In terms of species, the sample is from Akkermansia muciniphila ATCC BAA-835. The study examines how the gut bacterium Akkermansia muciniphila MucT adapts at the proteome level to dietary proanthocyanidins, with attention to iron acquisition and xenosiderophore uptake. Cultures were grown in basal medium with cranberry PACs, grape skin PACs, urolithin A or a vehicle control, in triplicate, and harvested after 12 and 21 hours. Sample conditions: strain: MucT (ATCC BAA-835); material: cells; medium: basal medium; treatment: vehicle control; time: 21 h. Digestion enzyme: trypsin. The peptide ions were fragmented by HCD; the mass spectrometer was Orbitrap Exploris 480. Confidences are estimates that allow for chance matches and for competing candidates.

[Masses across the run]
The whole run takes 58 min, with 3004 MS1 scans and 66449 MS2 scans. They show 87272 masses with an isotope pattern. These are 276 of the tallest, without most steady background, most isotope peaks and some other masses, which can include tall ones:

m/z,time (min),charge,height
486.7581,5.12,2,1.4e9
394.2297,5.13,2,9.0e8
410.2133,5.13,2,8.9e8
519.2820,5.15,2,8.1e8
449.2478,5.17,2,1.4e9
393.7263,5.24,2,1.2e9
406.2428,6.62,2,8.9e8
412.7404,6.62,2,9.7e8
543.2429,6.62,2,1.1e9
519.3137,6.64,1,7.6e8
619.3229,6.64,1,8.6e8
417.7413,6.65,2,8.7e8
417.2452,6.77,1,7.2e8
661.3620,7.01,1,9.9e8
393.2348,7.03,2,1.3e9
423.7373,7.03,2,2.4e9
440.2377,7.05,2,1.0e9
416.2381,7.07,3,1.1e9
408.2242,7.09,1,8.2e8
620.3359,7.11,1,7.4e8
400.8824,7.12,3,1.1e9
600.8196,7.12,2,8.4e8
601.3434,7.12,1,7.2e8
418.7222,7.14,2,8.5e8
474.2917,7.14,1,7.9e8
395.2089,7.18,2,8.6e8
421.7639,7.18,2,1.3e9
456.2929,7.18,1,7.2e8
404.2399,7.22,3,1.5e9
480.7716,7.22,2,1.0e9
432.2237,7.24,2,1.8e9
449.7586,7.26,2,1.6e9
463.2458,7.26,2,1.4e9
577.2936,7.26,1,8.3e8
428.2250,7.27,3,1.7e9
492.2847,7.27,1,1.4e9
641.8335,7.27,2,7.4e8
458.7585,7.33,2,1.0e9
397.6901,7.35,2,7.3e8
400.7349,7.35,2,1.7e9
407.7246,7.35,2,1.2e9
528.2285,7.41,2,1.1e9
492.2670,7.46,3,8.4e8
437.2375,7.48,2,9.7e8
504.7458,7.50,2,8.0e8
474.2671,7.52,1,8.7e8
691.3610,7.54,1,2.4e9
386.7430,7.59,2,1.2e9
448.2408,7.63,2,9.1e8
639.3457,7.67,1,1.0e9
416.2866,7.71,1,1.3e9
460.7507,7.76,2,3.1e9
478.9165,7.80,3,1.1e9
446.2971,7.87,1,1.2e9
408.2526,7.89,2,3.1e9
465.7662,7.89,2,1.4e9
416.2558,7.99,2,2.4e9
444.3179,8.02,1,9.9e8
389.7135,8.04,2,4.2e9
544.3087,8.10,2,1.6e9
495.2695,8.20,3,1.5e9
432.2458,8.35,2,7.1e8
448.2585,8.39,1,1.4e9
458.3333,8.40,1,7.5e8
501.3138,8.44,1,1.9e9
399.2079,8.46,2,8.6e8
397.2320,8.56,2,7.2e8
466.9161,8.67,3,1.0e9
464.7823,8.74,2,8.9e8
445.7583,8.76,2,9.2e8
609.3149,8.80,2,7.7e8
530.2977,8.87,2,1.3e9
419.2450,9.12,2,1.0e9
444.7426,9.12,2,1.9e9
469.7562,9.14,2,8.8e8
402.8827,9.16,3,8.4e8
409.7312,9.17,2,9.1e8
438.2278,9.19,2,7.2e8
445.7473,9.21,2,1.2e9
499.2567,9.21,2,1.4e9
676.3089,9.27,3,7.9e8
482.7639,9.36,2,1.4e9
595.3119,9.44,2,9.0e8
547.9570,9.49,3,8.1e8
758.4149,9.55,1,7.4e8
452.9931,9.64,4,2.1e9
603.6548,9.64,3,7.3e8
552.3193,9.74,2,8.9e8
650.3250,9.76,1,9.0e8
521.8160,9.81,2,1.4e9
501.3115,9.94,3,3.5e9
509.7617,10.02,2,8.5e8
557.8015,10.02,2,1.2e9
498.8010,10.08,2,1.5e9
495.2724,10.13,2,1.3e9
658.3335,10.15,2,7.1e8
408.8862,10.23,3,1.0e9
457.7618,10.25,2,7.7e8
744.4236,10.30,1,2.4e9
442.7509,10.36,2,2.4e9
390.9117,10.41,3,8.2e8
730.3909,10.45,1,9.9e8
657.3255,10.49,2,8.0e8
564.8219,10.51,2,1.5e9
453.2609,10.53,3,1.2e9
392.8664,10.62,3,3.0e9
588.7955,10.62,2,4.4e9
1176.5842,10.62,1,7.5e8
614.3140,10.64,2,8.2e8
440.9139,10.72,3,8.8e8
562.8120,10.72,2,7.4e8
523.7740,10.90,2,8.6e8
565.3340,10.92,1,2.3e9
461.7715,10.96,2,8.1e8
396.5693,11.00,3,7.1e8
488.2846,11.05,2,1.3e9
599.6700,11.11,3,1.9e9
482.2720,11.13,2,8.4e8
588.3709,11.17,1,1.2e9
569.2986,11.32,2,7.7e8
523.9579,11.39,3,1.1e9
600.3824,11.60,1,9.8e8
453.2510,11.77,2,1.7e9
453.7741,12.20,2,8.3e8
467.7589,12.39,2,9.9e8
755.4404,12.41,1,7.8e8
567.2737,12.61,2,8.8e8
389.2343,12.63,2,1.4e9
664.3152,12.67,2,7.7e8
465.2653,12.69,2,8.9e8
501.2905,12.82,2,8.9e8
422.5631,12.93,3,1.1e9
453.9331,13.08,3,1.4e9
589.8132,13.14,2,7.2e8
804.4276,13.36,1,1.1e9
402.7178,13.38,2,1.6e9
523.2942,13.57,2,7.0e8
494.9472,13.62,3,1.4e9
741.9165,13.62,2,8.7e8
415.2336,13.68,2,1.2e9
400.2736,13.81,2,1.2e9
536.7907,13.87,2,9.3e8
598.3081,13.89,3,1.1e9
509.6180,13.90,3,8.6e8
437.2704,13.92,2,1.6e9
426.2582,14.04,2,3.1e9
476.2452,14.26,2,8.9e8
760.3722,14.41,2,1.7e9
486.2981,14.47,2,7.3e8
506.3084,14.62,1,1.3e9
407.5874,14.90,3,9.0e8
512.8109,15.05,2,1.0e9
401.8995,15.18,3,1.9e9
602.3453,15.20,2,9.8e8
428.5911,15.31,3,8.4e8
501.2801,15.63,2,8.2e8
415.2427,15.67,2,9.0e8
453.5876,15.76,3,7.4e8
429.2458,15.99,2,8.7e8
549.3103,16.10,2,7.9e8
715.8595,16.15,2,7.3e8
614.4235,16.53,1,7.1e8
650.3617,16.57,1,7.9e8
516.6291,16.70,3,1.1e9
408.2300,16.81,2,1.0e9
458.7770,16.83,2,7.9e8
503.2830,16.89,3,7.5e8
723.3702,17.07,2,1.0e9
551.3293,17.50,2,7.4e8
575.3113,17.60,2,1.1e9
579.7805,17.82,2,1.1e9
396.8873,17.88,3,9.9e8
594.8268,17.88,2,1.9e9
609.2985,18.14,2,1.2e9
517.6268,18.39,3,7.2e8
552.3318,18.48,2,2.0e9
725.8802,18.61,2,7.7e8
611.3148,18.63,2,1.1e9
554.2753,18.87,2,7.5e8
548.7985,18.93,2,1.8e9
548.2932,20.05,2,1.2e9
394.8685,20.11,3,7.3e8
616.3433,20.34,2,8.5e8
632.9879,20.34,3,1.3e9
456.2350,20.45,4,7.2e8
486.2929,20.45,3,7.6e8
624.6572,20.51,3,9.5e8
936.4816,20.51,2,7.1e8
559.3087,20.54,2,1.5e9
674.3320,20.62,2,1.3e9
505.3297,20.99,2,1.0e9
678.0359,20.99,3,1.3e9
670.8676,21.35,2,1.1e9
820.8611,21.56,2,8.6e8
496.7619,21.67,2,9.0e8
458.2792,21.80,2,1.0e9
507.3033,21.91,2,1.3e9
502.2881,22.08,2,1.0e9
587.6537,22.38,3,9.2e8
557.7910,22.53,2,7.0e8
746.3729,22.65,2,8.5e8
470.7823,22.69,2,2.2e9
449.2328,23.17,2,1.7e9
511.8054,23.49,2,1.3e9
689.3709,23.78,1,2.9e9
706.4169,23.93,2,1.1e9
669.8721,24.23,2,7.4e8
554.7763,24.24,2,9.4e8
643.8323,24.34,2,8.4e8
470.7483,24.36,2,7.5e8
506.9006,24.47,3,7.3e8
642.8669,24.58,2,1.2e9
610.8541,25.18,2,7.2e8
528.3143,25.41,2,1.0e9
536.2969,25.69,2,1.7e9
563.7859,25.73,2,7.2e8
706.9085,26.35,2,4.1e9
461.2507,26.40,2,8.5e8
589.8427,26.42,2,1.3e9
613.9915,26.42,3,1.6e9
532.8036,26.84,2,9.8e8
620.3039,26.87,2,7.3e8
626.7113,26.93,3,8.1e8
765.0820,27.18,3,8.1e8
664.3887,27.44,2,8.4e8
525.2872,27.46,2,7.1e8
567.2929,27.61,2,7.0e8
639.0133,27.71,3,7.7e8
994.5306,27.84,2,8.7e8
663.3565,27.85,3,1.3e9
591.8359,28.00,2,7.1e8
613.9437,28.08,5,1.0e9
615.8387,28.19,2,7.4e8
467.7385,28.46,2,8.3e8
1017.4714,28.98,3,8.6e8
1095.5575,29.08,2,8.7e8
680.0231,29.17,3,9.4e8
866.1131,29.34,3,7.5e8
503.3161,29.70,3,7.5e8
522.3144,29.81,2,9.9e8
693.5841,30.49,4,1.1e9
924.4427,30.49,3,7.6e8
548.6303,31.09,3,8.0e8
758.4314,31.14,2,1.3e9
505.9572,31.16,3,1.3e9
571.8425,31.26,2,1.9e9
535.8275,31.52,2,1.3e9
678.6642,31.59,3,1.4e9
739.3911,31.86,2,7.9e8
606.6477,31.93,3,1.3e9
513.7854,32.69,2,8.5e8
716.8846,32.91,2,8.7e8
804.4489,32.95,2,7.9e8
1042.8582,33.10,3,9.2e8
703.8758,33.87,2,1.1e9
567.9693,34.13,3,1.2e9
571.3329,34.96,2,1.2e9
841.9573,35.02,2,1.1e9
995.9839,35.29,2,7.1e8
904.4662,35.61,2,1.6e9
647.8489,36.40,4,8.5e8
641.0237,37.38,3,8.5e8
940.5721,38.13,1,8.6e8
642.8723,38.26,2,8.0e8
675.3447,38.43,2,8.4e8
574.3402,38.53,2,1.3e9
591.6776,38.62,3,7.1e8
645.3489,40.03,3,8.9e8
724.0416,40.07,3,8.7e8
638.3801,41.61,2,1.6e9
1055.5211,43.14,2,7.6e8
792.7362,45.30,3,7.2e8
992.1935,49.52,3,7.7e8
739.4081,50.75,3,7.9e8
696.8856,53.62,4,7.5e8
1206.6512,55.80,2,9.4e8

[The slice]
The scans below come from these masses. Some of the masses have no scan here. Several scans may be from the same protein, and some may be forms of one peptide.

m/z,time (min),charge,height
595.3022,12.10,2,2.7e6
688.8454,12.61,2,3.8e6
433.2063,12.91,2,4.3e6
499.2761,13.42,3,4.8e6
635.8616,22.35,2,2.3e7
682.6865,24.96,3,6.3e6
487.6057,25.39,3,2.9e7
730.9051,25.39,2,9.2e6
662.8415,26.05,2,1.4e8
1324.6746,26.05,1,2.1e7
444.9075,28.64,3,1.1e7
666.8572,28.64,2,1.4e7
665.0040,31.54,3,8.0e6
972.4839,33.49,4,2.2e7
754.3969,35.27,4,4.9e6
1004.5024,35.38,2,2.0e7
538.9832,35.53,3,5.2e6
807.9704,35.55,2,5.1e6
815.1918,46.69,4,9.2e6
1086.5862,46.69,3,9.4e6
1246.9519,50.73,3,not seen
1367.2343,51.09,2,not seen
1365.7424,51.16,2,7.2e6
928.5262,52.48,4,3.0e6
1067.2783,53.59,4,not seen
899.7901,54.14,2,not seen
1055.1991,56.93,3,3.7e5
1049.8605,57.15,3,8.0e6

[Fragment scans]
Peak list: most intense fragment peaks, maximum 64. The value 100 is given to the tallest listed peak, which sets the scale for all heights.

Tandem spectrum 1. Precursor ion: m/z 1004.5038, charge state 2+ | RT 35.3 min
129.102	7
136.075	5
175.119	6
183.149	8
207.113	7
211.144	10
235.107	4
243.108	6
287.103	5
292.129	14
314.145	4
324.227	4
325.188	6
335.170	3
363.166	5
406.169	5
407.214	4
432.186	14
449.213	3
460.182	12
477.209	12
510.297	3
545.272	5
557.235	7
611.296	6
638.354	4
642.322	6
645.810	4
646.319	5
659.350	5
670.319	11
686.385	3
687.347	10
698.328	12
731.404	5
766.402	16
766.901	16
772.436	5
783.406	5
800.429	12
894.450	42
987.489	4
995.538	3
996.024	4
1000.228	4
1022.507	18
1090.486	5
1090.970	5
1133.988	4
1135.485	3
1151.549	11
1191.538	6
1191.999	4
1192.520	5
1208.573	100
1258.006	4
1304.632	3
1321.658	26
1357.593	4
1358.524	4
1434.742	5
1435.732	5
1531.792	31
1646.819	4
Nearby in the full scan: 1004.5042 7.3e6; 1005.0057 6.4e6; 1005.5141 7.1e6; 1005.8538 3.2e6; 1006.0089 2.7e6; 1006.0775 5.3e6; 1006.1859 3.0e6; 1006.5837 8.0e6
What each peak is: 136.075 (immonium Y), 175.119 (y(1)), 183.149 (int. PL-CO), 207.113 (a(2)), 211.144 (int. PL), 235.107 (b(2)), 243.108 (int. GAN), 292.129 (b(3)), 324.227 (int. PLI), 325.188 (int. NPL), 335.170 (a(4)), 363.166 (b(4)), 406.169 (int. YGAN), 449.213 (a(5)), 460.182 (b(5)-NH3), 477.209 (b(5)), 557.235 (b(6)-NH3), 611.296 (y(5)), 638.354 (int. PLIGEQ), 659.350 (a(7)), 670.319 (b(7)-NH3), 687.347 (b(7)), 698.328 (y(6)), 766.402 (y(14)(2+)), 766.901 (y(14)(2+) isotope), 772.436 (a(8)), 783.406 (b(8)-NH3), 800.429 (b(8)), 894.450 (y(8)), 1022.507 (y(9)), 1151.549 (y(10)), 1191.538 (y(11)-NH3), 1208.573 (y(11)), 1304.632 (y(12)-NH3), 1321.658 (y(12)), 1434.742 (y(13)), 1531.792 (y(14))
Candidate peptides:
#1 AYGANPLIGEQPVSGFMTR (99%)
Source protein: KpsF/GutQ family protein (Amuc_0523, B2UNZ1)

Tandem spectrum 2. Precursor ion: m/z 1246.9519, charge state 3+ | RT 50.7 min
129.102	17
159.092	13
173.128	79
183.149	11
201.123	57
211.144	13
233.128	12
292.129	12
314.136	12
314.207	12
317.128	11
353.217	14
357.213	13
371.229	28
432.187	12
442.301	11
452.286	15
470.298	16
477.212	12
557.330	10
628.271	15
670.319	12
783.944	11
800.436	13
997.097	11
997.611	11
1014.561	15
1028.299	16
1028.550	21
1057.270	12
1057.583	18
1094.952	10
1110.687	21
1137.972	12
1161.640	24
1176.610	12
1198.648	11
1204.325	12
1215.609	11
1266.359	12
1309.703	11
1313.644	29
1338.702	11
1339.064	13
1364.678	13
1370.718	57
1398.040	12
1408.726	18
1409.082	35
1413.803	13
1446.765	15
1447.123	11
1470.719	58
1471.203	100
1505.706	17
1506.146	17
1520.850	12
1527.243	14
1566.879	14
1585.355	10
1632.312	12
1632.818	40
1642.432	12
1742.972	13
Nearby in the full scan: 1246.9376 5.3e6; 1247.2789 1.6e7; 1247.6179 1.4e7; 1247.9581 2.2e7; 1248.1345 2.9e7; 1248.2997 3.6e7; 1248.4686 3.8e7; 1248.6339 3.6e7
Compared with scan 1, this peptide measures about 1730.84 Da heavier. The peaks in common include scan 1's b(3), b(5) and b(8).
What each peak is: 129.102 (y(1)-H2O), 201.123 (y(2)-NH3), 292.129 (b(3)), 477.212 (b(5)), 670.319 (b(7)-NH3), 800.436 (b(8))
Candidate peptides:
#1 AYGANPLIGEQPVSGFMTRNPIYVMEDDLAAEAAK (60%)
Source protein: KpsF/GutQ family protein (Amuc_0523, B2UNZ1), if the peptide is right

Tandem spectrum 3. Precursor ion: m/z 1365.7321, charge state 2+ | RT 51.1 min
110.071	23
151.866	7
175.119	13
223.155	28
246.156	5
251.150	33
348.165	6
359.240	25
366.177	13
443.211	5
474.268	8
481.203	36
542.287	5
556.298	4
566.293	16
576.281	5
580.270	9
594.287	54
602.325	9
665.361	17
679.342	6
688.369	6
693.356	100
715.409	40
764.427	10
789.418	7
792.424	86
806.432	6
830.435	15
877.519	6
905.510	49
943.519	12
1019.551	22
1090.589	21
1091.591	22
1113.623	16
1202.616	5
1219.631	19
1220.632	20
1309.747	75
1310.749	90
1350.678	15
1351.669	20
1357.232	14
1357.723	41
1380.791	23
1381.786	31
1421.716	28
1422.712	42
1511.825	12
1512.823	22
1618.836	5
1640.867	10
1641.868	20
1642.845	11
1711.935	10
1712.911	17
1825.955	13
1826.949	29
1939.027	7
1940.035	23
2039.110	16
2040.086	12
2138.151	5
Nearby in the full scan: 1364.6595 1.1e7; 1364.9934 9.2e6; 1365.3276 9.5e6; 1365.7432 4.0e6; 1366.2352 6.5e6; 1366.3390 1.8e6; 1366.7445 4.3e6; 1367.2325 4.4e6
What each peak is: 110.071 (immonium H), 175.119 (y(1)), 223.155 (a(2)), 246.156 (y(2)), 251.150 (b(2)), 348.165 (b(3)-H2O), 359.240 (y(3)), 366.177 (b(3)), 443.211 (int. DDLV), 474.268 (y(4)), 481.203 (b(4)), 566.293 (a(5)), 576.281 (b(5)-H2O), 594.287 (b(5)), 602.325 (y(5)), 665.361 (a(6)), 693.356 (b(6)), 715.409 (y(6)), 764.427 (a(7)), 792.424 (b(7)), 830.435 (y(7)), 877.519 (a(8)), 905.510 (b(8)), 943.519 (y(8)), 1019.551 (b(9)), 1090.589 (b(10)), 1091.591 (b(10) isotope), 1113.623 (y(10)), 1219.631 (b(11)), 1220.632 (b(11) isotope), 1309.747 (y(12)), 1310.749 (y(12) isotope), 1350.678 (b(12)), 1380.791 (y(13)), 1381.786 (y(13) isotope), 1421.716 (b(13)), 1422.712 (b(13) isotope), 1511.825 (y(14)), 1512.823 (y(14) isotope), 1640.867 (y(15)), 1825.955 (y(17)), 1826.949 (y(17) isotope), 1939.027 (y(18))
Candidate peptides:
#1 HIDDLVVLNAEMAPVGIIDLQDLAR (99%)
Source protein: KpsF/GutQ family protein (Amuc_0523, B2UNZ1)

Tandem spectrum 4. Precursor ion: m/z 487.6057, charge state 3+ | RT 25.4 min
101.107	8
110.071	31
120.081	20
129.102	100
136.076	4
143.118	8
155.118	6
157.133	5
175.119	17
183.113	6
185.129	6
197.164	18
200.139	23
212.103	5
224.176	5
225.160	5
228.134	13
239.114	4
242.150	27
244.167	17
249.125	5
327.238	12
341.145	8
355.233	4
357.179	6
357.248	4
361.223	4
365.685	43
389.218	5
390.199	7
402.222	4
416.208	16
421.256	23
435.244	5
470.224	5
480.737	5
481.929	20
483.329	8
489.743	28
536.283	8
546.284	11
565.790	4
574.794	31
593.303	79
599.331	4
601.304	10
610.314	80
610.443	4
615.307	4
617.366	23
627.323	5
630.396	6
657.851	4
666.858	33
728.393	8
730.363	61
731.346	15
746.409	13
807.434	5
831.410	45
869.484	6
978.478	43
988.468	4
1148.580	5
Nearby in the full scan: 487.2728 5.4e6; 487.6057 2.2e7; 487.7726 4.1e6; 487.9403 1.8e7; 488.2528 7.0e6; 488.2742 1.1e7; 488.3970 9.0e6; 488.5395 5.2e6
What each peak is: 101.107 (a(1)), 110.071 (immonium H), 120.081 (immonium F), 157.133 (int. LA-CO), 175.119 (y(1)), 185.129 (int. LA), 224.176 (b(2)-H2O), 225.160 (b(2)-NH3), 239.114 (int. TH), 242.150 (int. LAG), 249.125 (int. FT), 355.233 (int. LAGI), 365.685 (y(6)(2+)), 389.218 (int. AGIF), 416.208 (y(7)(2+)), 421.256 (y(3)), 480.737 (y(8)-H2O(2+)), 481.929 (prec-NH3(3+)), 483.329 (b(5)), 489.743 (y(8)(2+)), 536.283 (y(4)), 546.284 (y(9)(2+)), 565.790 (y(10)-H2O(2+)), 574.794 (y(10)(2+)), 593.303 (y(5)), 601.304 (y(11)-H2O(2+)), 610.314 (y(11)(2+)), 630.396 (b(6)), 657.851 (y(12)-H2O(2+)), 666.858 (y(12)(2+)), 730.363 (y(6)), 831.410 (y(7)), 978.478 (y(8)), 1148.580 (y(10))
Candidate peptides:
#1 KLAGIFTHGDFVR (99%)
Source protein: KpsF/GutQ family protein (Amuc_0523, B2UNZ1)
Apparently also in the isolation window: NLEPYLPK, charge 2, m/z 487.28; its peaks: 228.134 (b(2)), 244.167 (y(2)), 357.179 (b(3)), 357.248 (y(3)), 617.366 (y(5)), 746.409 (y(6))

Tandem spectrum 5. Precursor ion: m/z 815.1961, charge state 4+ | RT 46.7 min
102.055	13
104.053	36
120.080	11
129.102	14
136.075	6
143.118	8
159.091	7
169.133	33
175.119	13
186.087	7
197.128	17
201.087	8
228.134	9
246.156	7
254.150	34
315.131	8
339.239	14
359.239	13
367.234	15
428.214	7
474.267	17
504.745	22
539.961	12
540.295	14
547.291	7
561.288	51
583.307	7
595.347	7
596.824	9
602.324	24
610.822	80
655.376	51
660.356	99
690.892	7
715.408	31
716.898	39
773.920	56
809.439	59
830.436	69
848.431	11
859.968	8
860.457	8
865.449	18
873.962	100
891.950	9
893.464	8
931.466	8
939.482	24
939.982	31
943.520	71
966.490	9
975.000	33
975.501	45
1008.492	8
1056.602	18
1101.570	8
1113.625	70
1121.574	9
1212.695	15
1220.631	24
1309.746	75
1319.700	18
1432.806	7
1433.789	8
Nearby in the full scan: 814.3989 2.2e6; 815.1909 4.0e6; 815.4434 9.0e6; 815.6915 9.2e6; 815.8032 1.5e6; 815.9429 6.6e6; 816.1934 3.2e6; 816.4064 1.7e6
Compared with scan 3, this peptide measures about 527.31 Da heavier. The peaks in common include scan 3's y(3), y(4), y(5), y(6), y(7), y(8), y(10) and y(12). Shifted by that mass: scan 3's b(3) to 893.464 (b(8) here), b(4) to 1008.492 (b(9) here), b(5) to 1121.574 (b(10) here).
What each peak is: 102.055 (immonium E), 104.053 (immonium M), 143.118 (a(2)), 169.133 (int. PV-CO), 175.119 (y(1)), 186.087 (int. NA), 197.128 (int. PV), 201.087 (int. AE), 228.134 (int. LN), 246.156 (y(2)), 254.150 (int. PVG), 315.131 (int. NAE), 359.239 (y(3)), 367.234 (int. PVGI), 428.214 (int. LNAE), 474.267 (y(4)), 504.745 (b(9)(2+)), 539.961 (b(15)(3+)), 540.295 (b(15)(3+) isotope), 561.288 (b(10)(2+)), 595.347 (int. PVGIID), 602.324 (y(5)), 610.822 (b(11)(2+)), 655.376 (y(12)(2+)), 660.356 (b(12)(2+)), 690.892 (y(13)(2+)), 715.408 (y(6)), 716.898 (b(13)(2+)), 773.920 (b(14)(2+)), 809.439 (b(15)(2+)), 830.436 (y(7)), 865.449 (b(16)-NH3(2+)), 873.962 (b(16)(2+)), 893.464 (b(8)), 939.482 (b(17)(2+)), 939.982 (b(17)(2+) isotope), 943.520 (y(8)), 966.490 (b(18)-NH3(2+)), 975.000 (b(18)(2+)), 975.501 (b(18)(2+) isotope), 1008.492 (b(9)), 1056.602 (y(9)), 1101.570 (b(21)(2+)), 1113.625 (y(10)), 1121.574 (b(10)), 1212.695 (y(11)), 1220.631 (b(11)), 1309.746 (y(12)), 1319.700 (b(12))
Candidate peptides:
#1 AVSNRHIDDLVVLNAEMAPVGIIDLQDLAR (90%)
Source protein: KpsF/GutQ family protein (Amuc_0523, B2UNZ1)

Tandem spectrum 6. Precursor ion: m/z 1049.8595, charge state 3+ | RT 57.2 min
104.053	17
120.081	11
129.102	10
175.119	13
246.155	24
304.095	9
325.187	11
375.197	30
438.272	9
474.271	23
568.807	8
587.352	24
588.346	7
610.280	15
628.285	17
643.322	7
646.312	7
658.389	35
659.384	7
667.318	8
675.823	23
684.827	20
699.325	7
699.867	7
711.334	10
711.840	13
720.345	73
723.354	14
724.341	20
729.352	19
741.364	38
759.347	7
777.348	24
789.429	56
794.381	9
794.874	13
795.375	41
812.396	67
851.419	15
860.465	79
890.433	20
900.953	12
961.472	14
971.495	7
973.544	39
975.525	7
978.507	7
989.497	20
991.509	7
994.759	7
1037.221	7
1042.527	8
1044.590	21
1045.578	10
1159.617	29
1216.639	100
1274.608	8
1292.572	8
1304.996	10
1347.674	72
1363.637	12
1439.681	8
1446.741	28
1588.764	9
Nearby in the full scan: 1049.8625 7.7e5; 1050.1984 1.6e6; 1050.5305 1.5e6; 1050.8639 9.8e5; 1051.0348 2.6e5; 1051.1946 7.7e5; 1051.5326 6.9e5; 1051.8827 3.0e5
What each peak is: 104.053 (immonium M), 175.119 (y(1)), 246.155 (y(2)), 304.095 (b(3)), 325.187 (int. PLN), 375.197 (y(3)), 438.272 (int. PLNL), 474.271 (y(4)), 587.352 (y(5)), 628.285 (b(6)), 658.389 (y(6)), 723.354 (b(7)-H2O), 724.341 (b(7)-NH3), 741.364 (b(7)), 789.429 (y(7)), 794.381 (b(8)-H2O), 795.375 (b(8)-NH3), 812.396 (b(8)), 860.465 (y(8)), 973.544 (y(9)), 1044.590 (y(10)), 1159.617 (y(11)), 1216.639 (y(12)), 1347.674 (y(13)), 1439.681 (b(15)-H2O), 1446.741 (y(14))
Candidate peptides:
#1 EACPLNLAPTSSTTAMLVMGDALAMALVEAR (99%)
Source protein: KpsF/GutQ family protein (Amuc_0523, B2UNZ1)

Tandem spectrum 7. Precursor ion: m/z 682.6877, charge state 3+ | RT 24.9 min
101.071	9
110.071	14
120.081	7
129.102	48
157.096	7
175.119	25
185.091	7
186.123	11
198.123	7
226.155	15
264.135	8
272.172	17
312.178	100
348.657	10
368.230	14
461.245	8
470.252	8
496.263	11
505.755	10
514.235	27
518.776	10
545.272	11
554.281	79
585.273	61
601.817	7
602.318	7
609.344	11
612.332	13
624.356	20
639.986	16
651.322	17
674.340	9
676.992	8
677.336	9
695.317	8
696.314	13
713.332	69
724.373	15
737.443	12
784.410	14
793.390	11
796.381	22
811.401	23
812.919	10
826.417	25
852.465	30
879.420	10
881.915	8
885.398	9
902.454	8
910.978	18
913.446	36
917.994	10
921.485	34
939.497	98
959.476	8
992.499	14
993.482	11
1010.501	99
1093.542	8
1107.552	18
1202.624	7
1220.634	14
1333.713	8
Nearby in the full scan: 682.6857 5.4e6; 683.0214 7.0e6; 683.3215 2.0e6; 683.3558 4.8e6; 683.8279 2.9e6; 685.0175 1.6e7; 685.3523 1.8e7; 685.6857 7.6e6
What each peak is: 101.071 (immonium Q), 110.071 (immonium H), 157.096 (int. SP-CO), 175.119 (y(1)), 185.091 (int. SP), 226.155 (b(2)), 312.178 (y(2)), 348.657 (y(6)-NH3(2+)), 461.245 (b(9)-H2O(2+)), 470.252 (b(9)(2+)), 505.755 (y(9)(2+)), 514.235 (y(4)), 518.776 (b(10)(2+)), 545.272 (y(10)-H2O(2+)), 554.281 (y(10)(2+)), 585.273 (y(5)), 601.817 (b(12)-H2O(2+)), 602.318 (b(12)-H2O(2+) isotope), 609.344 (int. PPMGIL), 624.356 (b(6)), 639.986 (y(18)(3+)), 695.317 (y(6)-H2O), 713.332 (y(6)), 737.443 (b(7)), 826.417 (y(7)), 852.465 (b(8)), 913.446 (y(8)), 921.485 (b(9)-H2O), 939.497 (b(9)), 959.476 (y(18)(2+)), 992.499 (y(9)-H2O), 993.482 (y(9)-NH3), 1010.501 (y(9)), 1107.552 (y(10)), 1202.624 (b(12)-H2O), 1220.634 (b(12)), 1333.713 (b(13))
Candidate peptides:
#1 KPPMGILDSPPSLQASDHR (99%)
Source protein: Endonuclease/exonuclease/phosphatase (Amuc_1518, B2ULF2)

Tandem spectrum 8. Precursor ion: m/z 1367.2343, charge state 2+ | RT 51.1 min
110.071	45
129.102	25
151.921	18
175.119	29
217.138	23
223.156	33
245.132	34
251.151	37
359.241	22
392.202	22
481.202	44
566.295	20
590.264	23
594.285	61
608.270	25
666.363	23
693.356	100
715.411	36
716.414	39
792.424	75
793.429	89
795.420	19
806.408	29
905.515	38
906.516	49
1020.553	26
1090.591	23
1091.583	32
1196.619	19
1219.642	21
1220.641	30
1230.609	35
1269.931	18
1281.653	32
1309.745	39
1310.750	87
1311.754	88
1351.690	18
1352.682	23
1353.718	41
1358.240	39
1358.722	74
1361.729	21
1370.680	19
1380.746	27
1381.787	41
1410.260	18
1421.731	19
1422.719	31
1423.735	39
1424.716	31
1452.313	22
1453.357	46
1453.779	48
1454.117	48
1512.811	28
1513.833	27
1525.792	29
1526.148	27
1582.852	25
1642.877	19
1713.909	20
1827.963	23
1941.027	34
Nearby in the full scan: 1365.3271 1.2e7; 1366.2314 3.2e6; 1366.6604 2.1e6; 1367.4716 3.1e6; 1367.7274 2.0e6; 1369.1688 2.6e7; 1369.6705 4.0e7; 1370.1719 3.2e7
What each peak is: 110.071 (immonium H), 175.119 (y(1)), 223.156 (a(2)), 251.151 (b(2)), 359.241 (y(3)), 481.202 (b(4)), 566.295 (a(5)), 594.285 (b(5)), 693.356 (b(6)), 715.411 (y(6)), 716.414 (y(6) isotope), 792.424 (b(7)), 793.429 (b(7) isotope), 905.515 (b(8)), 906.516 (b(8) isotope), 1090.591 (b(10)), 1219.642 (b(11)), 1220.641 (b(11) isotope), 1309.745 (y(12)), 1310.750 (y(12) isotope), 1311.754 (y(12) 2nd isotope), 1421.731 (b(13))
Candidate peptides:
#1 HIDDLVVLNAEMAPVGIIDLQDLAR at M+3 (98%)
Source protein: KpsF/GutQ family protein (Amuc_0523, B2UNZ1)

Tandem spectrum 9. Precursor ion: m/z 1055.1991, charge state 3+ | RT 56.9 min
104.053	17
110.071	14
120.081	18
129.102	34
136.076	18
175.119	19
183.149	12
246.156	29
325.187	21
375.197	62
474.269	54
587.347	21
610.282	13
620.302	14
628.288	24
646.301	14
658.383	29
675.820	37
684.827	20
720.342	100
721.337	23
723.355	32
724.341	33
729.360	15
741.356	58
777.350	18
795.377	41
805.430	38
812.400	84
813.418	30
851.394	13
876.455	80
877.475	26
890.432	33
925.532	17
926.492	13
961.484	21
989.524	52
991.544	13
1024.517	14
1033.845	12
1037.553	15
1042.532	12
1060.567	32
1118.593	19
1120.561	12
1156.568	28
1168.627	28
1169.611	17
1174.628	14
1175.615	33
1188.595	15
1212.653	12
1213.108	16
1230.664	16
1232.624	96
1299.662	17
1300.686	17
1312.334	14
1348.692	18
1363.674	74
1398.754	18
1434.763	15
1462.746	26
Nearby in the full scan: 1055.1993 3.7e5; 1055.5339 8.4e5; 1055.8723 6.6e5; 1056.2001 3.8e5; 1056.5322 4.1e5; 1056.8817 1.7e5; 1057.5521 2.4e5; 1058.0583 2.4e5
Relative to scan 6, this peptide measures about 16.02 Da heavier. Recurring here: that scan's b(7), b(8), y(1), y(2), y(3), y(4), y(5) and y(6). Shifted by that mass: scan 6's y(7) to 805.430, y(11) to 1175.615, y(13) to 1363.674, y(14) to 1462.746.
What each peak is: 104.053 (immonium M), 175.119 (y(1)), 246.156 (y(2)), 325.187 (int. PLN), 375.197 (y(3)), 474.269 (y(4)), 587.347 (y(5)), 628.288 (b(6)), 658.383 (y(6)), 723.355 (b(7)-H2O), 724.341 (b(7)-NH3), 741.356 (b(7)), 795.377 (b(8)-NH3), 805.430 (y(7)), 812.400 (b(8)), 876.455 (y(8)), 1060.567 (y(10)), 1168.627 (y(12)-CH4SO), 1175.615 (y(11)), 1232.624 (y(12)), 1363.674 (y(13)), 1462.746 (y(14))
Candidate peptides:
#1 EACPLNLAPTSSTTAMLVMGDALAM(+15.99)ALVEAR (90%)
Source protein: KpsF/GutQ family protein (Amuc_0523, B2UNZ1)

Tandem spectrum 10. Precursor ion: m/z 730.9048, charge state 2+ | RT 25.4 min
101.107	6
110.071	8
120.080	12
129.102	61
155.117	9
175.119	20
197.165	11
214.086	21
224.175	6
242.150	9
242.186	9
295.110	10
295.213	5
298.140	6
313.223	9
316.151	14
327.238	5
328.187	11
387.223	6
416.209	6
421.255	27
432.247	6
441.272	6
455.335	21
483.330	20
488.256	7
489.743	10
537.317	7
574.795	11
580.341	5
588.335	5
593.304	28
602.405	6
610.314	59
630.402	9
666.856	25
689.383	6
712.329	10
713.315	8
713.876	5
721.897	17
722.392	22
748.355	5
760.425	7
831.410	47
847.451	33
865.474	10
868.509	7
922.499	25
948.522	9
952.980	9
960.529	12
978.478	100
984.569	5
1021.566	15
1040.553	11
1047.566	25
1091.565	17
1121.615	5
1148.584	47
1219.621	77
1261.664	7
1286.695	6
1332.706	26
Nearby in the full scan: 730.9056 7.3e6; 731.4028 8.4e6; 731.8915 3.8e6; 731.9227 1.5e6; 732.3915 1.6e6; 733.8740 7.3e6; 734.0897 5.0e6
Same neutral mass as scan 4, in a different charge state and at about the same time. The peaks in common include that scan's y(7), y(7)(2+), y(8), y(8)(2+), y(10), y(10)(2+), y(11)(2+) and y(12)(2+).
What each peak is: 101.107 (a(1)), 110.071 (immonium H), 120.080 (immonium F), 175.119 (y(1)), 224.175 (b(2)-H2O), 242.150 (int. LAG), 242.186 (b(2)), 295.213 (b(3)-H2O), 313.223 (b(3)), 416.209 (y(7)(2+)), 421.255 (y(3)), 455.335 (a(5)), 483.330 (b(5)), 489.743 (y(8)(2+)), 574.795 (y(10)(2+)), 593.304 (y(5)), 602.405 (a(6)), 610.314 (y(11)(2+)), 630.402 (b(6)), 666.856 (y(12)(2+)), 721.897 (prec-H2O(2+)), 722.392 (prec-NH3(2+)), 831.410 (y(7)), 868.509 (b(8)), 978.478 (y(8)), 1040.553 (b(10)), 1091.565 (y(9)), 1148.584 (y(10)), 1219.621 (y(11)), 1286.695 (b(12)), 1332.706 (y(12))
Candidate peptides:
#1 KLAGIFTHGDFVR (99%)
Source protein: KpsF/GutQ family protein (Amuc_0523, B2UNZ1)

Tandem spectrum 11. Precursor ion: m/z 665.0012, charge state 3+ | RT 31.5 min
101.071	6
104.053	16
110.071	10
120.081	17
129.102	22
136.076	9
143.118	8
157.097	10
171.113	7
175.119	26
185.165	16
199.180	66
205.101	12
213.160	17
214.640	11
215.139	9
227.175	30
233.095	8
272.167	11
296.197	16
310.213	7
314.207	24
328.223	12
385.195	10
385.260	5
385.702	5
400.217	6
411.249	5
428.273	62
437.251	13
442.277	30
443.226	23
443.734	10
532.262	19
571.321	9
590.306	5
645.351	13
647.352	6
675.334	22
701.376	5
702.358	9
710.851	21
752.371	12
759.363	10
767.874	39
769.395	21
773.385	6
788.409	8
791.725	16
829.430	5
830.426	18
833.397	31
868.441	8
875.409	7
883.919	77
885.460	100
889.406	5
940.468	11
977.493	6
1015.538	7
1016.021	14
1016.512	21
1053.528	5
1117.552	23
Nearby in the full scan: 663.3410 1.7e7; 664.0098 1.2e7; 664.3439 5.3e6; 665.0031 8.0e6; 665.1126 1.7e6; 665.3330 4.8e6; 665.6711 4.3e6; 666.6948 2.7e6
What each peak is: 104.053 (immonium M), 120.081 (immonium F), 136.076 (immonium Y), 175.119 (y(1)), 199.180 (a(2)), 205.101 (int. TM-CO), 214.640 (y(3)(2+)), 215.139 (int. LT), 227.175 (b(2)), 233.095 (int. TM), 310.213 (b(3)-H2O), 328.223 (b(3)), 411.249 (y(3)-NH3), 428.273 (y(3)), 675.334 (y(11)(2+)), 710.851 (y(12)(2+)), 752.371 (y(6)-NH3), 759.363 (y(13)-NH3(2+)), 767.874 (y(13)(2+)), 769.395 (y(6)), 833.397 (y(14)(2+)), 875.409 (y(15)-NH3(2+)), 883.919 (y(15)(2+)), 940.468 (y(16)(2+)), 1015.538 (y(8))
Candidate peptides:
#1 LLTMNAGNYFVPEDPRR (99%)
Source protein: Endonuclease/exonuclease/phosphatase (Amuc_1518, B2ULF2)

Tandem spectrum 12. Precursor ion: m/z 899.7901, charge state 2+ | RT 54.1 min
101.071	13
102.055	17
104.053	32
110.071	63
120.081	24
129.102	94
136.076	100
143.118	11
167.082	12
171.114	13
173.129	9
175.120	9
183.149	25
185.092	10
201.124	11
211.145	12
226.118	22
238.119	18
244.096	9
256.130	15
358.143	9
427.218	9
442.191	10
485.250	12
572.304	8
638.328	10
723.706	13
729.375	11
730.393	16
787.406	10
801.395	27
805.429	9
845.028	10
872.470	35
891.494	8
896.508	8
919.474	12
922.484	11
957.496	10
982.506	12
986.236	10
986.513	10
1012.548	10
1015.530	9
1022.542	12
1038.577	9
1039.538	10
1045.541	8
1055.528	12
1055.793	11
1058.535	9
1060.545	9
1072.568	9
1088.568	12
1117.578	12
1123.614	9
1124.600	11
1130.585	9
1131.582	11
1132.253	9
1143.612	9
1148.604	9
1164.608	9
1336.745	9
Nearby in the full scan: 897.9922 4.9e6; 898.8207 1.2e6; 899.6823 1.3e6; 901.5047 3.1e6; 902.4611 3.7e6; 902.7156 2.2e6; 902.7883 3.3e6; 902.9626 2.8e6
What each peak is: -
Candidate peptides: no confident match

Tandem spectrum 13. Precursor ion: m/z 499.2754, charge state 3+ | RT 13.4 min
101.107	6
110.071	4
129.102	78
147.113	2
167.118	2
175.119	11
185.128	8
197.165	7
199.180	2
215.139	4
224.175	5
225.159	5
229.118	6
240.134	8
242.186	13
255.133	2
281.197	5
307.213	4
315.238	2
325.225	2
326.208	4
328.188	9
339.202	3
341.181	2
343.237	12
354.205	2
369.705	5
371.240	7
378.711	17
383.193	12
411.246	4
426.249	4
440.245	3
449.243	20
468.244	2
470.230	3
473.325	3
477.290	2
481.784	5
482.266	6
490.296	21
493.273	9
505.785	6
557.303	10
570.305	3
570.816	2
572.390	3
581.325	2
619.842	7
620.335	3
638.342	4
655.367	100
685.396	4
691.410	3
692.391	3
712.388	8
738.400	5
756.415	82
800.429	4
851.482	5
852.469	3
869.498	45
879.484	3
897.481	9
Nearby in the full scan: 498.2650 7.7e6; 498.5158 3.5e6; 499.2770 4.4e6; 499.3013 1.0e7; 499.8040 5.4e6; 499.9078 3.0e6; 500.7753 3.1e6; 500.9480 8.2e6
What each peak is: 101.107 (immonium K), 175.119 (y(1)), 240.134 (b(2)-H2O), 339.202 (b(3)-H2O), 371.240 (y(3)), 449.243 (y(8)(2+)), 468.244 (b(4)-H2O), 493.273 (prec-H2O(3+)), 505.785 (y(9)(2+)), 557.303 (y(5)), 570.305 (y(10)(2+)), 581.325 (b(5)-H2O), 619.842 (y(11)(2+)), 685.396 (y(6)), 800.429 (y(7)), 897.481 (y(8))
Candidate peptides:
#1 EKVEIPDKGEPVR (99%)
Source protein: Endonuclease/exonuclease/phosphatase (Amuc_1518, B2ULF2)
Apparently also in the isolation window: KLTPFHVR, charge 2, m/z 499.30; its peaks: 242.186 (b(2)), 411.246 (y(3)), 655.367 (y(5)), 756.415 (y(6)), 869.498 (y(7))

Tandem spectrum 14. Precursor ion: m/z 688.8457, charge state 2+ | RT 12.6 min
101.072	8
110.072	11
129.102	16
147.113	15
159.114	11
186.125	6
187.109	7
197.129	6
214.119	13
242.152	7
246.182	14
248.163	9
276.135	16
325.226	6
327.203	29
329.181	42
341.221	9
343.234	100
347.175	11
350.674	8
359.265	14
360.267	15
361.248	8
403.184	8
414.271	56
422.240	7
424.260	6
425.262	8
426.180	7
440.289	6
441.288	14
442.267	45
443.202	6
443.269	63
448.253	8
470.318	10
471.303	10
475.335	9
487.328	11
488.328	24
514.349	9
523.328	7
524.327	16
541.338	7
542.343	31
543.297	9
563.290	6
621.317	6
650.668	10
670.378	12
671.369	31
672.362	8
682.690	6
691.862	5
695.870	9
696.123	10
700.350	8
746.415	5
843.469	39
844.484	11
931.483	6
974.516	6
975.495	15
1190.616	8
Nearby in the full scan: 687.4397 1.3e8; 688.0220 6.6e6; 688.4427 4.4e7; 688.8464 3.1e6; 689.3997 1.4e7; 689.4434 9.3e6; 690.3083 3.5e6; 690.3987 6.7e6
What each peak is: 159.114 (a(2)), 187.109 (b(2)), 403.184 (b(4)), 422.240 (y(8)(2+)), 543.297 (y(5)-NH3), 746.415 (y(7)), 843.469 (y(8)), 974.516 (y(9))
Candidate peptides:
#1 SVTDMPVSGEAKR (90%)
Source protein: Endonuclease/exonuclease/phosphatase (Amuc_1518, B2ULF2)

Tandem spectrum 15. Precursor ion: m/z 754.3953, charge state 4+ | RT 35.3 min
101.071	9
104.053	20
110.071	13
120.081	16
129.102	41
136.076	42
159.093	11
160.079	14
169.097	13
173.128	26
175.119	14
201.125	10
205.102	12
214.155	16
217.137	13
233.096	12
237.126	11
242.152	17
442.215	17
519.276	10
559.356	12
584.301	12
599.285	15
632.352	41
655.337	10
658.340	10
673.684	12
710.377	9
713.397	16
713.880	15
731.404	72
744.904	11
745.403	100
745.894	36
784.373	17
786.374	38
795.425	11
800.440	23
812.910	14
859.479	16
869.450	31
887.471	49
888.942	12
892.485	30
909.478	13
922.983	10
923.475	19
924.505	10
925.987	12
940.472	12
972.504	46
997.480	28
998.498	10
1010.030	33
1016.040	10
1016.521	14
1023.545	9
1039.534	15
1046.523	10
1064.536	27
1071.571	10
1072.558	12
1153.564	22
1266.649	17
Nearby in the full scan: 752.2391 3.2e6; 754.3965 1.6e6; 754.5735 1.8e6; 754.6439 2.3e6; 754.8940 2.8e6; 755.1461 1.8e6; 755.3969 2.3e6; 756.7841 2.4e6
What each peak is: -
Candidate peptides: unknown

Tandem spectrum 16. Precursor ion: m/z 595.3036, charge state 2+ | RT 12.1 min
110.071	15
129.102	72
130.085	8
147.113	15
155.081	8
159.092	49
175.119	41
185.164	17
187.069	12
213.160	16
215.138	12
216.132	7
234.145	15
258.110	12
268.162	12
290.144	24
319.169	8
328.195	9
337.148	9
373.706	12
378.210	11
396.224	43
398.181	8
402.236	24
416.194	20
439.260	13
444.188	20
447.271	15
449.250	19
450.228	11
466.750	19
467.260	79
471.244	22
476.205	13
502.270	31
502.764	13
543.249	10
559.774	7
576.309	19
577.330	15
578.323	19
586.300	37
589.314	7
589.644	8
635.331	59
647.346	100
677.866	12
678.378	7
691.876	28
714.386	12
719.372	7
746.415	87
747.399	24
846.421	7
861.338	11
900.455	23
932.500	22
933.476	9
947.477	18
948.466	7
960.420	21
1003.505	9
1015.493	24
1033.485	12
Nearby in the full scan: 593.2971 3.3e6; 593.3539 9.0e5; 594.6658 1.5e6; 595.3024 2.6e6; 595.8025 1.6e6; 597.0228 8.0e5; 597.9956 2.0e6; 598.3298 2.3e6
What each peak is: 159.092 (immonium W), 175.119 (y(1)), 187.069 (b(2)), 258.110 (b(3)), 319.169 (y(3)), 373.706 (y(7)(2+)), 416.194 (a(4)), 444.188 (b(4)), 447.271 (y(4)), 466.750 (y(8)(2+)), 502.270 (y(9)(2+)), 543.249 (b(5)), 559.774 (y(10)(2+)), 576.309 (y(5)), 586.300 (prec-H2O(2+)), 647.346 (y(6)), 746.415 (y(7)), 932.500 (y(8)), 1015.493 (b(10))
Candidate peptides:
#1 ADAWVAEKGSR (90%)

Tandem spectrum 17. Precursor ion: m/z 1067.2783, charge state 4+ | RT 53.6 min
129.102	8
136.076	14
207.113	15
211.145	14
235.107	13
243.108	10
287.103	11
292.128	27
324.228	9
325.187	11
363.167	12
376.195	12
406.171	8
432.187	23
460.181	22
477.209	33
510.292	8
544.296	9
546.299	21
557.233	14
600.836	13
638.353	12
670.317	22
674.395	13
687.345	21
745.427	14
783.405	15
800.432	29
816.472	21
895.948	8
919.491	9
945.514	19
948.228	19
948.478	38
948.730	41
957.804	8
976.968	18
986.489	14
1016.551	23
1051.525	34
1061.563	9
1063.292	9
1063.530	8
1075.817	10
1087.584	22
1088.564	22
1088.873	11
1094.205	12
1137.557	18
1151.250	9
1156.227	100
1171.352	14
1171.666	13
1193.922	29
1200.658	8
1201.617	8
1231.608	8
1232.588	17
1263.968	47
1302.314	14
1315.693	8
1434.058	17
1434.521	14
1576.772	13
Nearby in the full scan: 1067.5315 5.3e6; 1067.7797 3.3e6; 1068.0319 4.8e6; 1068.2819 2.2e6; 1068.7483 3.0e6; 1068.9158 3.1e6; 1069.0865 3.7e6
Relative to scan 1, the neutral mass is about 2258.09 Da heavier. Recurring here: that scan's b(2), b(3), b(4), b(5), b(7) and b(8).
What each peak is: 136.076 (immonium Y), 207.113 (a(2)), 211.145 (int. PL), 235.107 (b(2)), 243.108 (int. GAN), 292.128 (b(3)), 324.228 (int. PLI), 325.187 (int. NPL), 363.167 (b(4)), 376.195 (y(3)), 406.171 (int. YGAN), 460.181 (b(5)-NH3), 477.209 (b(5)), 510.292 (int. PLIGE), 544.296 (y(11)(2+)), 546.299 (y(5)), 557.233 (b(6)-NH3), 600.836 (y(12)(2+)), 638.353 (int. PLIGEQ), 670.317 (b(7)-NH3), 674.395 (y(6)), 687.345 (b(7)), 745.427 (y(7)), 783.405 (b(8)-NH3), 800.432 (b(8)), 816.472 (y(8)), 945.514 (y(9)), 976.968 (y(18)(2+)), 986.489 (b(10)), 1016.551 (y(10)), 1051.525 (y(29)(3+)), 1087.584 (y(11)), 1094.205 (y(30)(3+)), 1156.227 (y(32)(3+)), 1193.922 (y(33)(3+)), 1200.658 (y(12)), 1231.608 (y(34)(3+)), 1263.968 (y(35)(3+)), 1315.693 (y(13)), 1576.772 (y(29)(2+))
Candidate peptides:
#1 AYGANPLIGEQPVSGFMTRNPIYVMEDDLAAEAAKAVSNR (99%)
Source protein: KpsF/GutQ family protein (Amuc_0523, B2UNZ1)

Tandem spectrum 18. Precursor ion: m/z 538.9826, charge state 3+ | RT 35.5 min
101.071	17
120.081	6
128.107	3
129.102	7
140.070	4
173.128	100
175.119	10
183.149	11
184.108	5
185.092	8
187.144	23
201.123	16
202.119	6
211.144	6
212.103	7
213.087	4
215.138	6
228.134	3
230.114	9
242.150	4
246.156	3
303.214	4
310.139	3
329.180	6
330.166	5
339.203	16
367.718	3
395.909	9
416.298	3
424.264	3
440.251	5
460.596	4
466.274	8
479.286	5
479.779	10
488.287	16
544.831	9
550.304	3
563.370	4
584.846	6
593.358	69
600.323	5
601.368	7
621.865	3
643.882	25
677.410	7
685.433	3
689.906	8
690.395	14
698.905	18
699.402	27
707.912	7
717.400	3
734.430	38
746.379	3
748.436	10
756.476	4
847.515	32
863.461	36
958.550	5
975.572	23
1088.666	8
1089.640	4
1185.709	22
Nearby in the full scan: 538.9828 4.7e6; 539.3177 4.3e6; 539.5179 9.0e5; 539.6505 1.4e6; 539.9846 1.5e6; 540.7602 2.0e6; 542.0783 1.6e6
What each peak is: 101.071 (immonium Q), 120.081 (immonium F), 173.128 (a(2)), 175.119 (y(1)), 183.149 (int. PL-CO), 201.123 (b(2)), 202.119 (int. QT-CO), 211.144 (int. PL), 212.103 (int. QT-H2O), 230.114 (int. QT), 242.150 (int. IQ), 303.214 (y(2)), 329.180 (b(3)), 339.203 (int. PLQ), 367.718 (y(6)(2+)), 416.298 (y(3)), 424.264 (y(7)(2+)), 440.251 (int. IQTP), 479.779 (y(8)-NH3(2+)), 488.287 (y(8)(2+)), 544.831 (y(9)(2+)), 563.370 (y(4)), 584.846 (y(10)-NH3(2+)), 593.358 (y(10)(2+)), 643.882 (y(11)(2+)), 677.410 (y(5)), 698.905 (y(12)-H2O(2+)), 699.402 (y(12)-NH3(2+)), 707.912 (y(12)(2+)), 717.400 (y(6)-NH3), 734.430 (y(6)), 847.515 (y(7)), 958.550 (y(8)-NH3), 975.572 (y(8)), 1088.666 (y(9)), 1185.709 (y(10))
Candidate peptides:
#1 SIQTPLQLGNFLKR (99%)
Source protein: Putative cytochrome c (Amuc_1215, B2URF5)

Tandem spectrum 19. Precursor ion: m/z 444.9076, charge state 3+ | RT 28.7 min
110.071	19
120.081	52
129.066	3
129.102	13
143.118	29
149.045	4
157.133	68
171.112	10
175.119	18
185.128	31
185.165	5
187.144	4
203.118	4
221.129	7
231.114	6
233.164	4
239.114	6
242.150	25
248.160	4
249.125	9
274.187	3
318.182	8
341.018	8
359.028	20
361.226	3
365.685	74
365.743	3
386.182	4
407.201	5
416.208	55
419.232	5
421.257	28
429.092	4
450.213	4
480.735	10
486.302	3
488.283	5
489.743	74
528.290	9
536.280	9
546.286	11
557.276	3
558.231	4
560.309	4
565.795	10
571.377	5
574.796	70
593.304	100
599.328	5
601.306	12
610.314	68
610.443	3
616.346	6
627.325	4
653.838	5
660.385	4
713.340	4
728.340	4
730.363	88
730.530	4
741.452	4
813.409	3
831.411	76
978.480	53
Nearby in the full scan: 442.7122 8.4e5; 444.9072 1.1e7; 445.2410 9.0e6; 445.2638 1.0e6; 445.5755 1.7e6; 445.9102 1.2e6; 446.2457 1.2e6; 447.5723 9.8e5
Against scan 10, the neutral mass is about 128.09 Da lighter. Recurring here: scan 10's y(3), y(5), y(7), y(7)(2+), y(8), y(8)(2+), y(10)(2+) and y(11)(2+). Shifted by that mass: scan 10's b(3) to 185.128 (b(2) here).
What each peak is: 110.071 (immonium H), 120.081 (immonium F), 129.066 (int. AG), 143.118 (int. GI-CO), 157.133 (a(2)), 171.112 (int. GI), 175.119 (y(1)), 185.128 (b(2)), 221.129 (int. FT-CO), 231.114 (int. FT-H2O), 239.114 (int. TH), 242.150 (b(3)), 249.125 (int. FT), 274.187 (y(2)), 318.182 (int. GIF), 365.685 (y(6)(2+)), 386.182 (int. FTH), 407.201 (y(7)-H2O(2+)), 416.208 (y(7)(2+)), 419.232 (int. GIFT), 421.257 (y(3)), 480.735 (y(8)-H2O(2+)), 489.743 (y(8)(2+)), 536.280 (y(4)), 546.286 (y(9)(2+)), 565.795 (y(10)-H2O(2+)), 574.796 (y(10)(2+)), 593.304 (y(5)), 601.306 (y(11)-H2O(2+)), 610.314 (y(11)(2+)), 713.340 (y(6)-NH3), 730.363 (y(6)), 831.411 (y(7)), 978.480 (y(8))
Candidate peptides:
#1 LAGIFTHGDFVR (99%)
Source protein: KpsF/GutQ family protein (Amuc_0523, B2UNZ1)

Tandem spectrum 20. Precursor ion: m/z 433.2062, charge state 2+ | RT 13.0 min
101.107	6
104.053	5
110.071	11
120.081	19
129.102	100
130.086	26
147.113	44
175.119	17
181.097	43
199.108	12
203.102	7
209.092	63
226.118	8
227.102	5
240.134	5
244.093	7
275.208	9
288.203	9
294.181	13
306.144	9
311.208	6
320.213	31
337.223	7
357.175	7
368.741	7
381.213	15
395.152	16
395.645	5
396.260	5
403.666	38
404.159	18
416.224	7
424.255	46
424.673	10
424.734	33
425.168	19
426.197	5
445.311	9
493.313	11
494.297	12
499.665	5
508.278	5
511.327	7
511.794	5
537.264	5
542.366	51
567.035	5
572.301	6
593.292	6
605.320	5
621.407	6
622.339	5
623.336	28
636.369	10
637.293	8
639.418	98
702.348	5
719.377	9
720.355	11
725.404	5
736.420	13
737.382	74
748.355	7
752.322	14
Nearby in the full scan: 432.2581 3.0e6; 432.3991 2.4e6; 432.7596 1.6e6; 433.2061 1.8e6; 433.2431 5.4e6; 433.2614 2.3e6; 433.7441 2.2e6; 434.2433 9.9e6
What each peak is: 101.107 (immonium K), 120.081 (immonium F), 129.102 (y(1)-H2O), 130.086 (y(1)-NH3), 147.113 (y(1)), 637.293 (y(5)), 752.322 (y(6))
Candidate peptides:
#1 LDDNFNK (90%)
Source protein: KpsF/GutQ family protein (Amuc_0523, B2UNZ1)

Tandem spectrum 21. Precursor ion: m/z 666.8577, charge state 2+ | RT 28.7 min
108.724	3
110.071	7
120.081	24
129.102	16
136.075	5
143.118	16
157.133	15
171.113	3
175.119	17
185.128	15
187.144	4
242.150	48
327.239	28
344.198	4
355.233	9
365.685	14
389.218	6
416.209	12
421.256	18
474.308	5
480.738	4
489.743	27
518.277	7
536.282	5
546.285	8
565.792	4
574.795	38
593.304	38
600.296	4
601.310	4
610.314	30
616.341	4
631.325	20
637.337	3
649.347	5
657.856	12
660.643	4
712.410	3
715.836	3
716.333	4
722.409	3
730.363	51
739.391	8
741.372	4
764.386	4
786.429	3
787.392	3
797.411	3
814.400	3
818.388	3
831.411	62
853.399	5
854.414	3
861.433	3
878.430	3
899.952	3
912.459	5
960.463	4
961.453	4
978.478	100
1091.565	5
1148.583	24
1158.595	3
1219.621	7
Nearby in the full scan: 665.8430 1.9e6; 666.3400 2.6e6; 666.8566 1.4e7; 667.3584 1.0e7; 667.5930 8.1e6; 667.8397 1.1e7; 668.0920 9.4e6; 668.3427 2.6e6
Same neutral mass as scan 19, in a different charge state and at about the same time. Recurring here: that scan's y(6)(2+), y(7), y(7)(2+), y(8), y(8)(2+), y(9)(2+), y(10)(2+) and y(11)(2+).
What each peak is: 110.071 (immonium H), 120.081 (immonium F), 143.118 (int. GI-CO), 157.133 (a(2)), 171.113 (int. GI), 175.119 (y(1)), 185.128 (b(2)), 242.150 (b(3)), 327.239 (a(4)), 355.233 (b(4)), 365.685 (y(6)(2+)), 389.218 (int. AGIF), 416.209 (y(7)(2+)), 421.256 (y(3)), 480.738 (y(8)-H2O(2+)), 489.743 (y(8)(2+)), 518.277 (y(4)-H2O), 536.282 (y(4)), 546.285 (y(9)(2+)), 565.792 (y(10)-H2O(2+)), 574.795 (y(10)(2+)), 593.304 (y(5)), 601.310 (y(11)-H2O(2+)), 610.314 (y(11)(2+)), 657.856 (prec-H2O(2+)), 730.363 (y(6)), 831.411 (y(7)), 912.459 (b(9)), 960.463 (y(8)-H2O), 961.453 (y(8)-NH3), 978.478 (y(8)), 1091.565 (y(9)), 1148.583 (y(10)), 1158.595 (b(11)), 1219.621 (y(11))
Candidate peptides:
#1 LAGIFTHGDFVR (99%)
Source protein: KpsF/GutQ family protein (Amuc_0523, B2UNZ1)

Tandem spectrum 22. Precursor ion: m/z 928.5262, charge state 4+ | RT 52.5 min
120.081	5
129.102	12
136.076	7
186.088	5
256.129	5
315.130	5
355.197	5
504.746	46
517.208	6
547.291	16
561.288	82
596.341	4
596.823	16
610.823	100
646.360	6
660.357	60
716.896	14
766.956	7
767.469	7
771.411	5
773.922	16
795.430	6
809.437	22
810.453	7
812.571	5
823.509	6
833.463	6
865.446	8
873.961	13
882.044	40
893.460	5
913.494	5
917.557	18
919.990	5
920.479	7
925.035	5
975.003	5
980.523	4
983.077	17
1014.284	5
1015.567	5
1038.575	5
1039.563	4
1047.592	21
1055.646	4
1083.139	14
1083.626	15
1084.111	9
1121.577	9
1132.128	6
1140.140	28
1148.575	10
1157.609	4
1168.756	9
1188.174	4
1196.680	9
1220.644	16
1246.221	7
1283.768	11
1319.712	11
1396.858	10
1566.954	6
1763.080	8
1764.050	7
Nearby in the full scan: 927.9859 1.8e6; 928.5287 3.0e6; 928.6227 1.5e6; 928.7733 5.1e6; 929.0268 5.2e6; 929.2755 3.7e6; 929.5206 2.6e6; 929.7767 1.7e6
Relative to scan 5, this peptide measures about 453.32 Da heavier. Recurring here: that scan's b(11)(2+), b(12), b(12)(2+), b(13)(2+), b(14)(2+), b(15)(2+), b(16)(2+) and b(18)(2+). Shifted by that mass: that scan's y(3) to 812.571 (y(7) here), y(5) to 1055.646 (y(9) here), y(7) to 1283.768 (y(11) here), y(8) to 1396.858 (y(12) here), y(10) to 1566.954 (y(14) here).
What each peak is: 186.088 (int. NA), 315.130 (int. NAE), 504.746 (b(9)(2+)), 561.288 (b(10)(2+)), 610.823 (b(11)(2+)), 660.357 (b(12)(2+)), 716.896 (b(13)(2+)), 773.922 (b(14)(2+)), 809.437 (b(15)(2+)), 812.571 (y(7)), 865.446 (b(16)-NH3(2+)), 873.961 (b(16)(2+)), 882.044 (y(16)(2+)), 893.460 (b(8)), 917.557 (y(17)(2+)), 975.003 (b(18)(2+)), 983.077 (y(18)(2+)), 1047.592 (y(19)(2+)), 1055.646 (y(9)), 1083.139 (y(20)(2+)), 1121.577 (b(10)), 1140.140 (y(21)(2+)), 1168.756 (y(10)), 1188.174 (y(22)-NH3(2+)), 1196.680 (y(22)(2+)), 1220.644 (b(11)), 1246.221 (y(23)(2+)), 1283.768 (y(11)), 1319.712 (b(12)), 1396.858 (y(12)), 1566.954 (y(14)), 1763.080 (y(16))
Candidate peptides:
#1 AVSNRHIDDLVVLNAEMAPVGIIDLQDLARLKLV (99%)
Source protein: KpsF/GutQ family protein (Amuc_0523, B2UNZ1)

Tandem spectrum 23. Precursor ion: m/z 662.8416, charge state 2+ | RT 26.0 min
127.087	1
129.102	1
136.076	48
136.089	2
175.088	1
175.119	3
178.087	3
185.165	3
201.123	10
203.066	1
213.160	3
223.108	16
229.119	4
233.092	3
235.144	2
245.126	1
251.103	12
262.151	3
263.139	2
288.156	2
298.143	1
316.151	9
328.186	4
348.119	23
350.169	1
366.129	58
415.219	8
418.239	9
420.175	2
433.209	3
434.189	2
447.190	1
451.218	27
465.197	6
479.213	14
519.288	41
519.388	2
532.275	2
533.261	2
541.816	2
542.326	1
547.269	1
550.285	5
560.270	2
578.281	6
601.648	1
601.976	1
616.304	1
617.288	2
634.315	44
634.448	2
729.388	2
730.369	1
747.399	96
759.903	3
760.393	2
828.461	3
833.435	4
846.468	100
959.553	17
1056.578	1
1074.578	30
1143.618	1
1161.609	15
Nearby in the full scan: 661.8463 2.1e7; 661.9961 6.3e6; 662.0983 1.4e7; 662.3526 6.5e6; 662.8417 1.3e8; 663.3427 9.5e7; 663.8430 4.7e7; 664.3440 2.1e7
What each peak is: 136.076 (immonium Y), 175.119 (y(1)), 185.165 (int. IV-CO), 201.123 (int. DI-CO), 203.066 (int. SD), 213.160 (int. IV), 223.108 (a(2)), 229.119 (int. DI), 233.092 (b(2)-H2O), 245.126 (y(2)-NH3), 251.103 (b(2)), 262.151 (y(2)), 316.151 (int. SDI), 328.186 (int. DIV), 348.119 (b(3)-H2O), 366.129 (b(3)), 415.219 (int. SDIV), 418.239 (y(4)), 451.218 (a(4)), 479.213 (b(4)), 519.288 (y(5)), 550.285 (a(5)), 560.270 (b(5)-H2O), 578.281 (b(5)), 616.304 (y(6)-H2O), 617.288 (y(6)-NH3), 634.315 (y(6)), 729.388 (y(7)-H2O), 730.369 (y(7)-NH3), 747.399 (y(7)), 828.461 (y(8)-H2O), 846.468 (y(8)), 959.553 (y(9)), 1074.578 (y(10)), 1161.609 (y(11))
Candidate peptides:
#1 YSDIVLDTGVSR (99%)
Source protein: KpsF/GutQ family protein (Amuc_0523, B2UNZ1)

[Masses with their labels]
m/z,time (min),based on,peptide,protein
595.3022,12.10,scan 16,ADAWVAEKGSR,-
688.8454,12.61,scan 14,SVTDMPVSGEAKR,Endonuclease/exonuclease/phosphatase (B2ULF2)
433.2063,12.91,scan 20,LDDNFNK,KpsF/GutQ family protein (B2UNZ1)
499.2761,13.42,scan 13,EKVEIPDKGEPVR,Endonuclease/exonuclease/phosphatase (B2ULF2)
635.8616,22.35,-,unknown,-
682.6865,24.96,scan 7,KPPMGILDSPPSLQASDHR,Endonuclease/exonuclease/phosphatase (B2ULF2)
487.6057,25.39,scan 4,KLAGIFTHGDFVR,KpsF/GutQ family protein (B2UNZ1)
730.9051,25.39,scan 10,KLAGIFTHGDFVR,KpsF/GutQ family protein (B2UNZ1)
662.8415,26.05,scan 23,YSDIVLDTGVSR,KpsF/GutQ family protein (B2UNZ1)
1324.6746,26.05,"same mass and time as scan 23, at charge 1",YSDIVLDTGVSR,KpsF/GutQ family protein (B2UNZ1)
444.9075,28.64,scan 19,LAGIFTHGDFVR,KpsF/GutQ family protein (B2UNZ1)
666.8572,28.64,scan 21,LAGIFTHGDFVR,KpsF/GutQ family protein (B2UNZ1)
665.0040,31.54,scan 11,LLTMNAGNYFVPEDPRR,Endonuclease/exonuclease/phosphatase (B2ULF2)
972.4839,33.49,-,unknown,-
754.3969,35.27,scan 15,unknown,-
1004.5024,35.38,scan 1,AYGANPLIGEQPVSGFMTR,KpsF/GutQ family protein (B2UNZ1)
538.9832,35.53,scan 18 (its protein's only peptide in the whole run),SIQTPLQLGNFLKR,Putative cytochrome c (B2URF5) (rests on one peptide)
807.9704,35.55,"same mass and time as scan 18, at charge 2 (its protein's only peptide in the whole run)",SIQTPLQLGNFLKR,Putative cytochrome c (B2URF5) (rests on one peptide)
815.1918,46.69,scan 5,AVSNRHIDDLVVLNAEMAPVGIIDLQDLAR,KpsF/GutQ family protein (B2UNZ1)
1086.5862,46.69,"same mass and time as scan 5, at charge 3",AVSNRHIDDLVVLNAEMAPVGIIDLQDLAR,KpsF/GutQ family protein (B2UNZ1)
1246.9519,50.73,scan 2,AYGANPLIGEQPVSGFMTRNPIYVMEDDLAAEAAK (uncertain),"KpsF/GutQ family protein (B2UNZ1), if the peptide is right"
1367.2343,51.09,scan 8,HIDDLVVLNAEMAPVGIIDLQDLAR at M+3,KpsF/GutQ family protein (B2UNZ1)
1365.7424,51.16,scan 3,HIDDLVVLNAEMAPVGIIDLQDLAR,KpsF/GutQ family protein (B2UNZ1)
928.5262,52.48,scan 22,AVSNRHIDDLVVLNAEMAPVGIIDLQDLARLKLV,KpsF/GutQ family protein (B2UNZ1)
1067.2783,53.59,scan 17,AYGANPLIGEQPVSGFMTRNPIYVMEDDLAAEAAKAVSNR,KpsF/GutQ family protein (B2UNZ1)
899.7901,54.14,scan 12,unknown,-
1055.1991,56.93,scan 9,EACPLNLAPTSSTTAMLVMGDALAM(+15.99)ALVEAR,KpsF/GutQ family protein (B2UNZ1)
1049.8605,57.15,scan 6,EACPLNLAPTSSTTAMLVMGDALAMALVEAR,KpsF/GutQ family protein (B2UNZ1)

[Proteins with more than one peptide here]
- Scans 1, 3, 4, 5, 6, 8, 9, 10, 17, 19, 20, 21, 22 and 23: 10 peptides of KpsF/GutQ family protein (Amuc_0523, B2UNZ1). These scans cover residues 25-31, 134-176 and 242-323 of its 323 residues. Scan 2 may belong here too.
- Scans 7, 11, 13 and 14: 4 peptides of Endonuclease/exonuclease/phosphatase (Amuc_1518, B2ULF2). These scans cover residues 54-83, 164-176 and 311-329 of its 336 residues.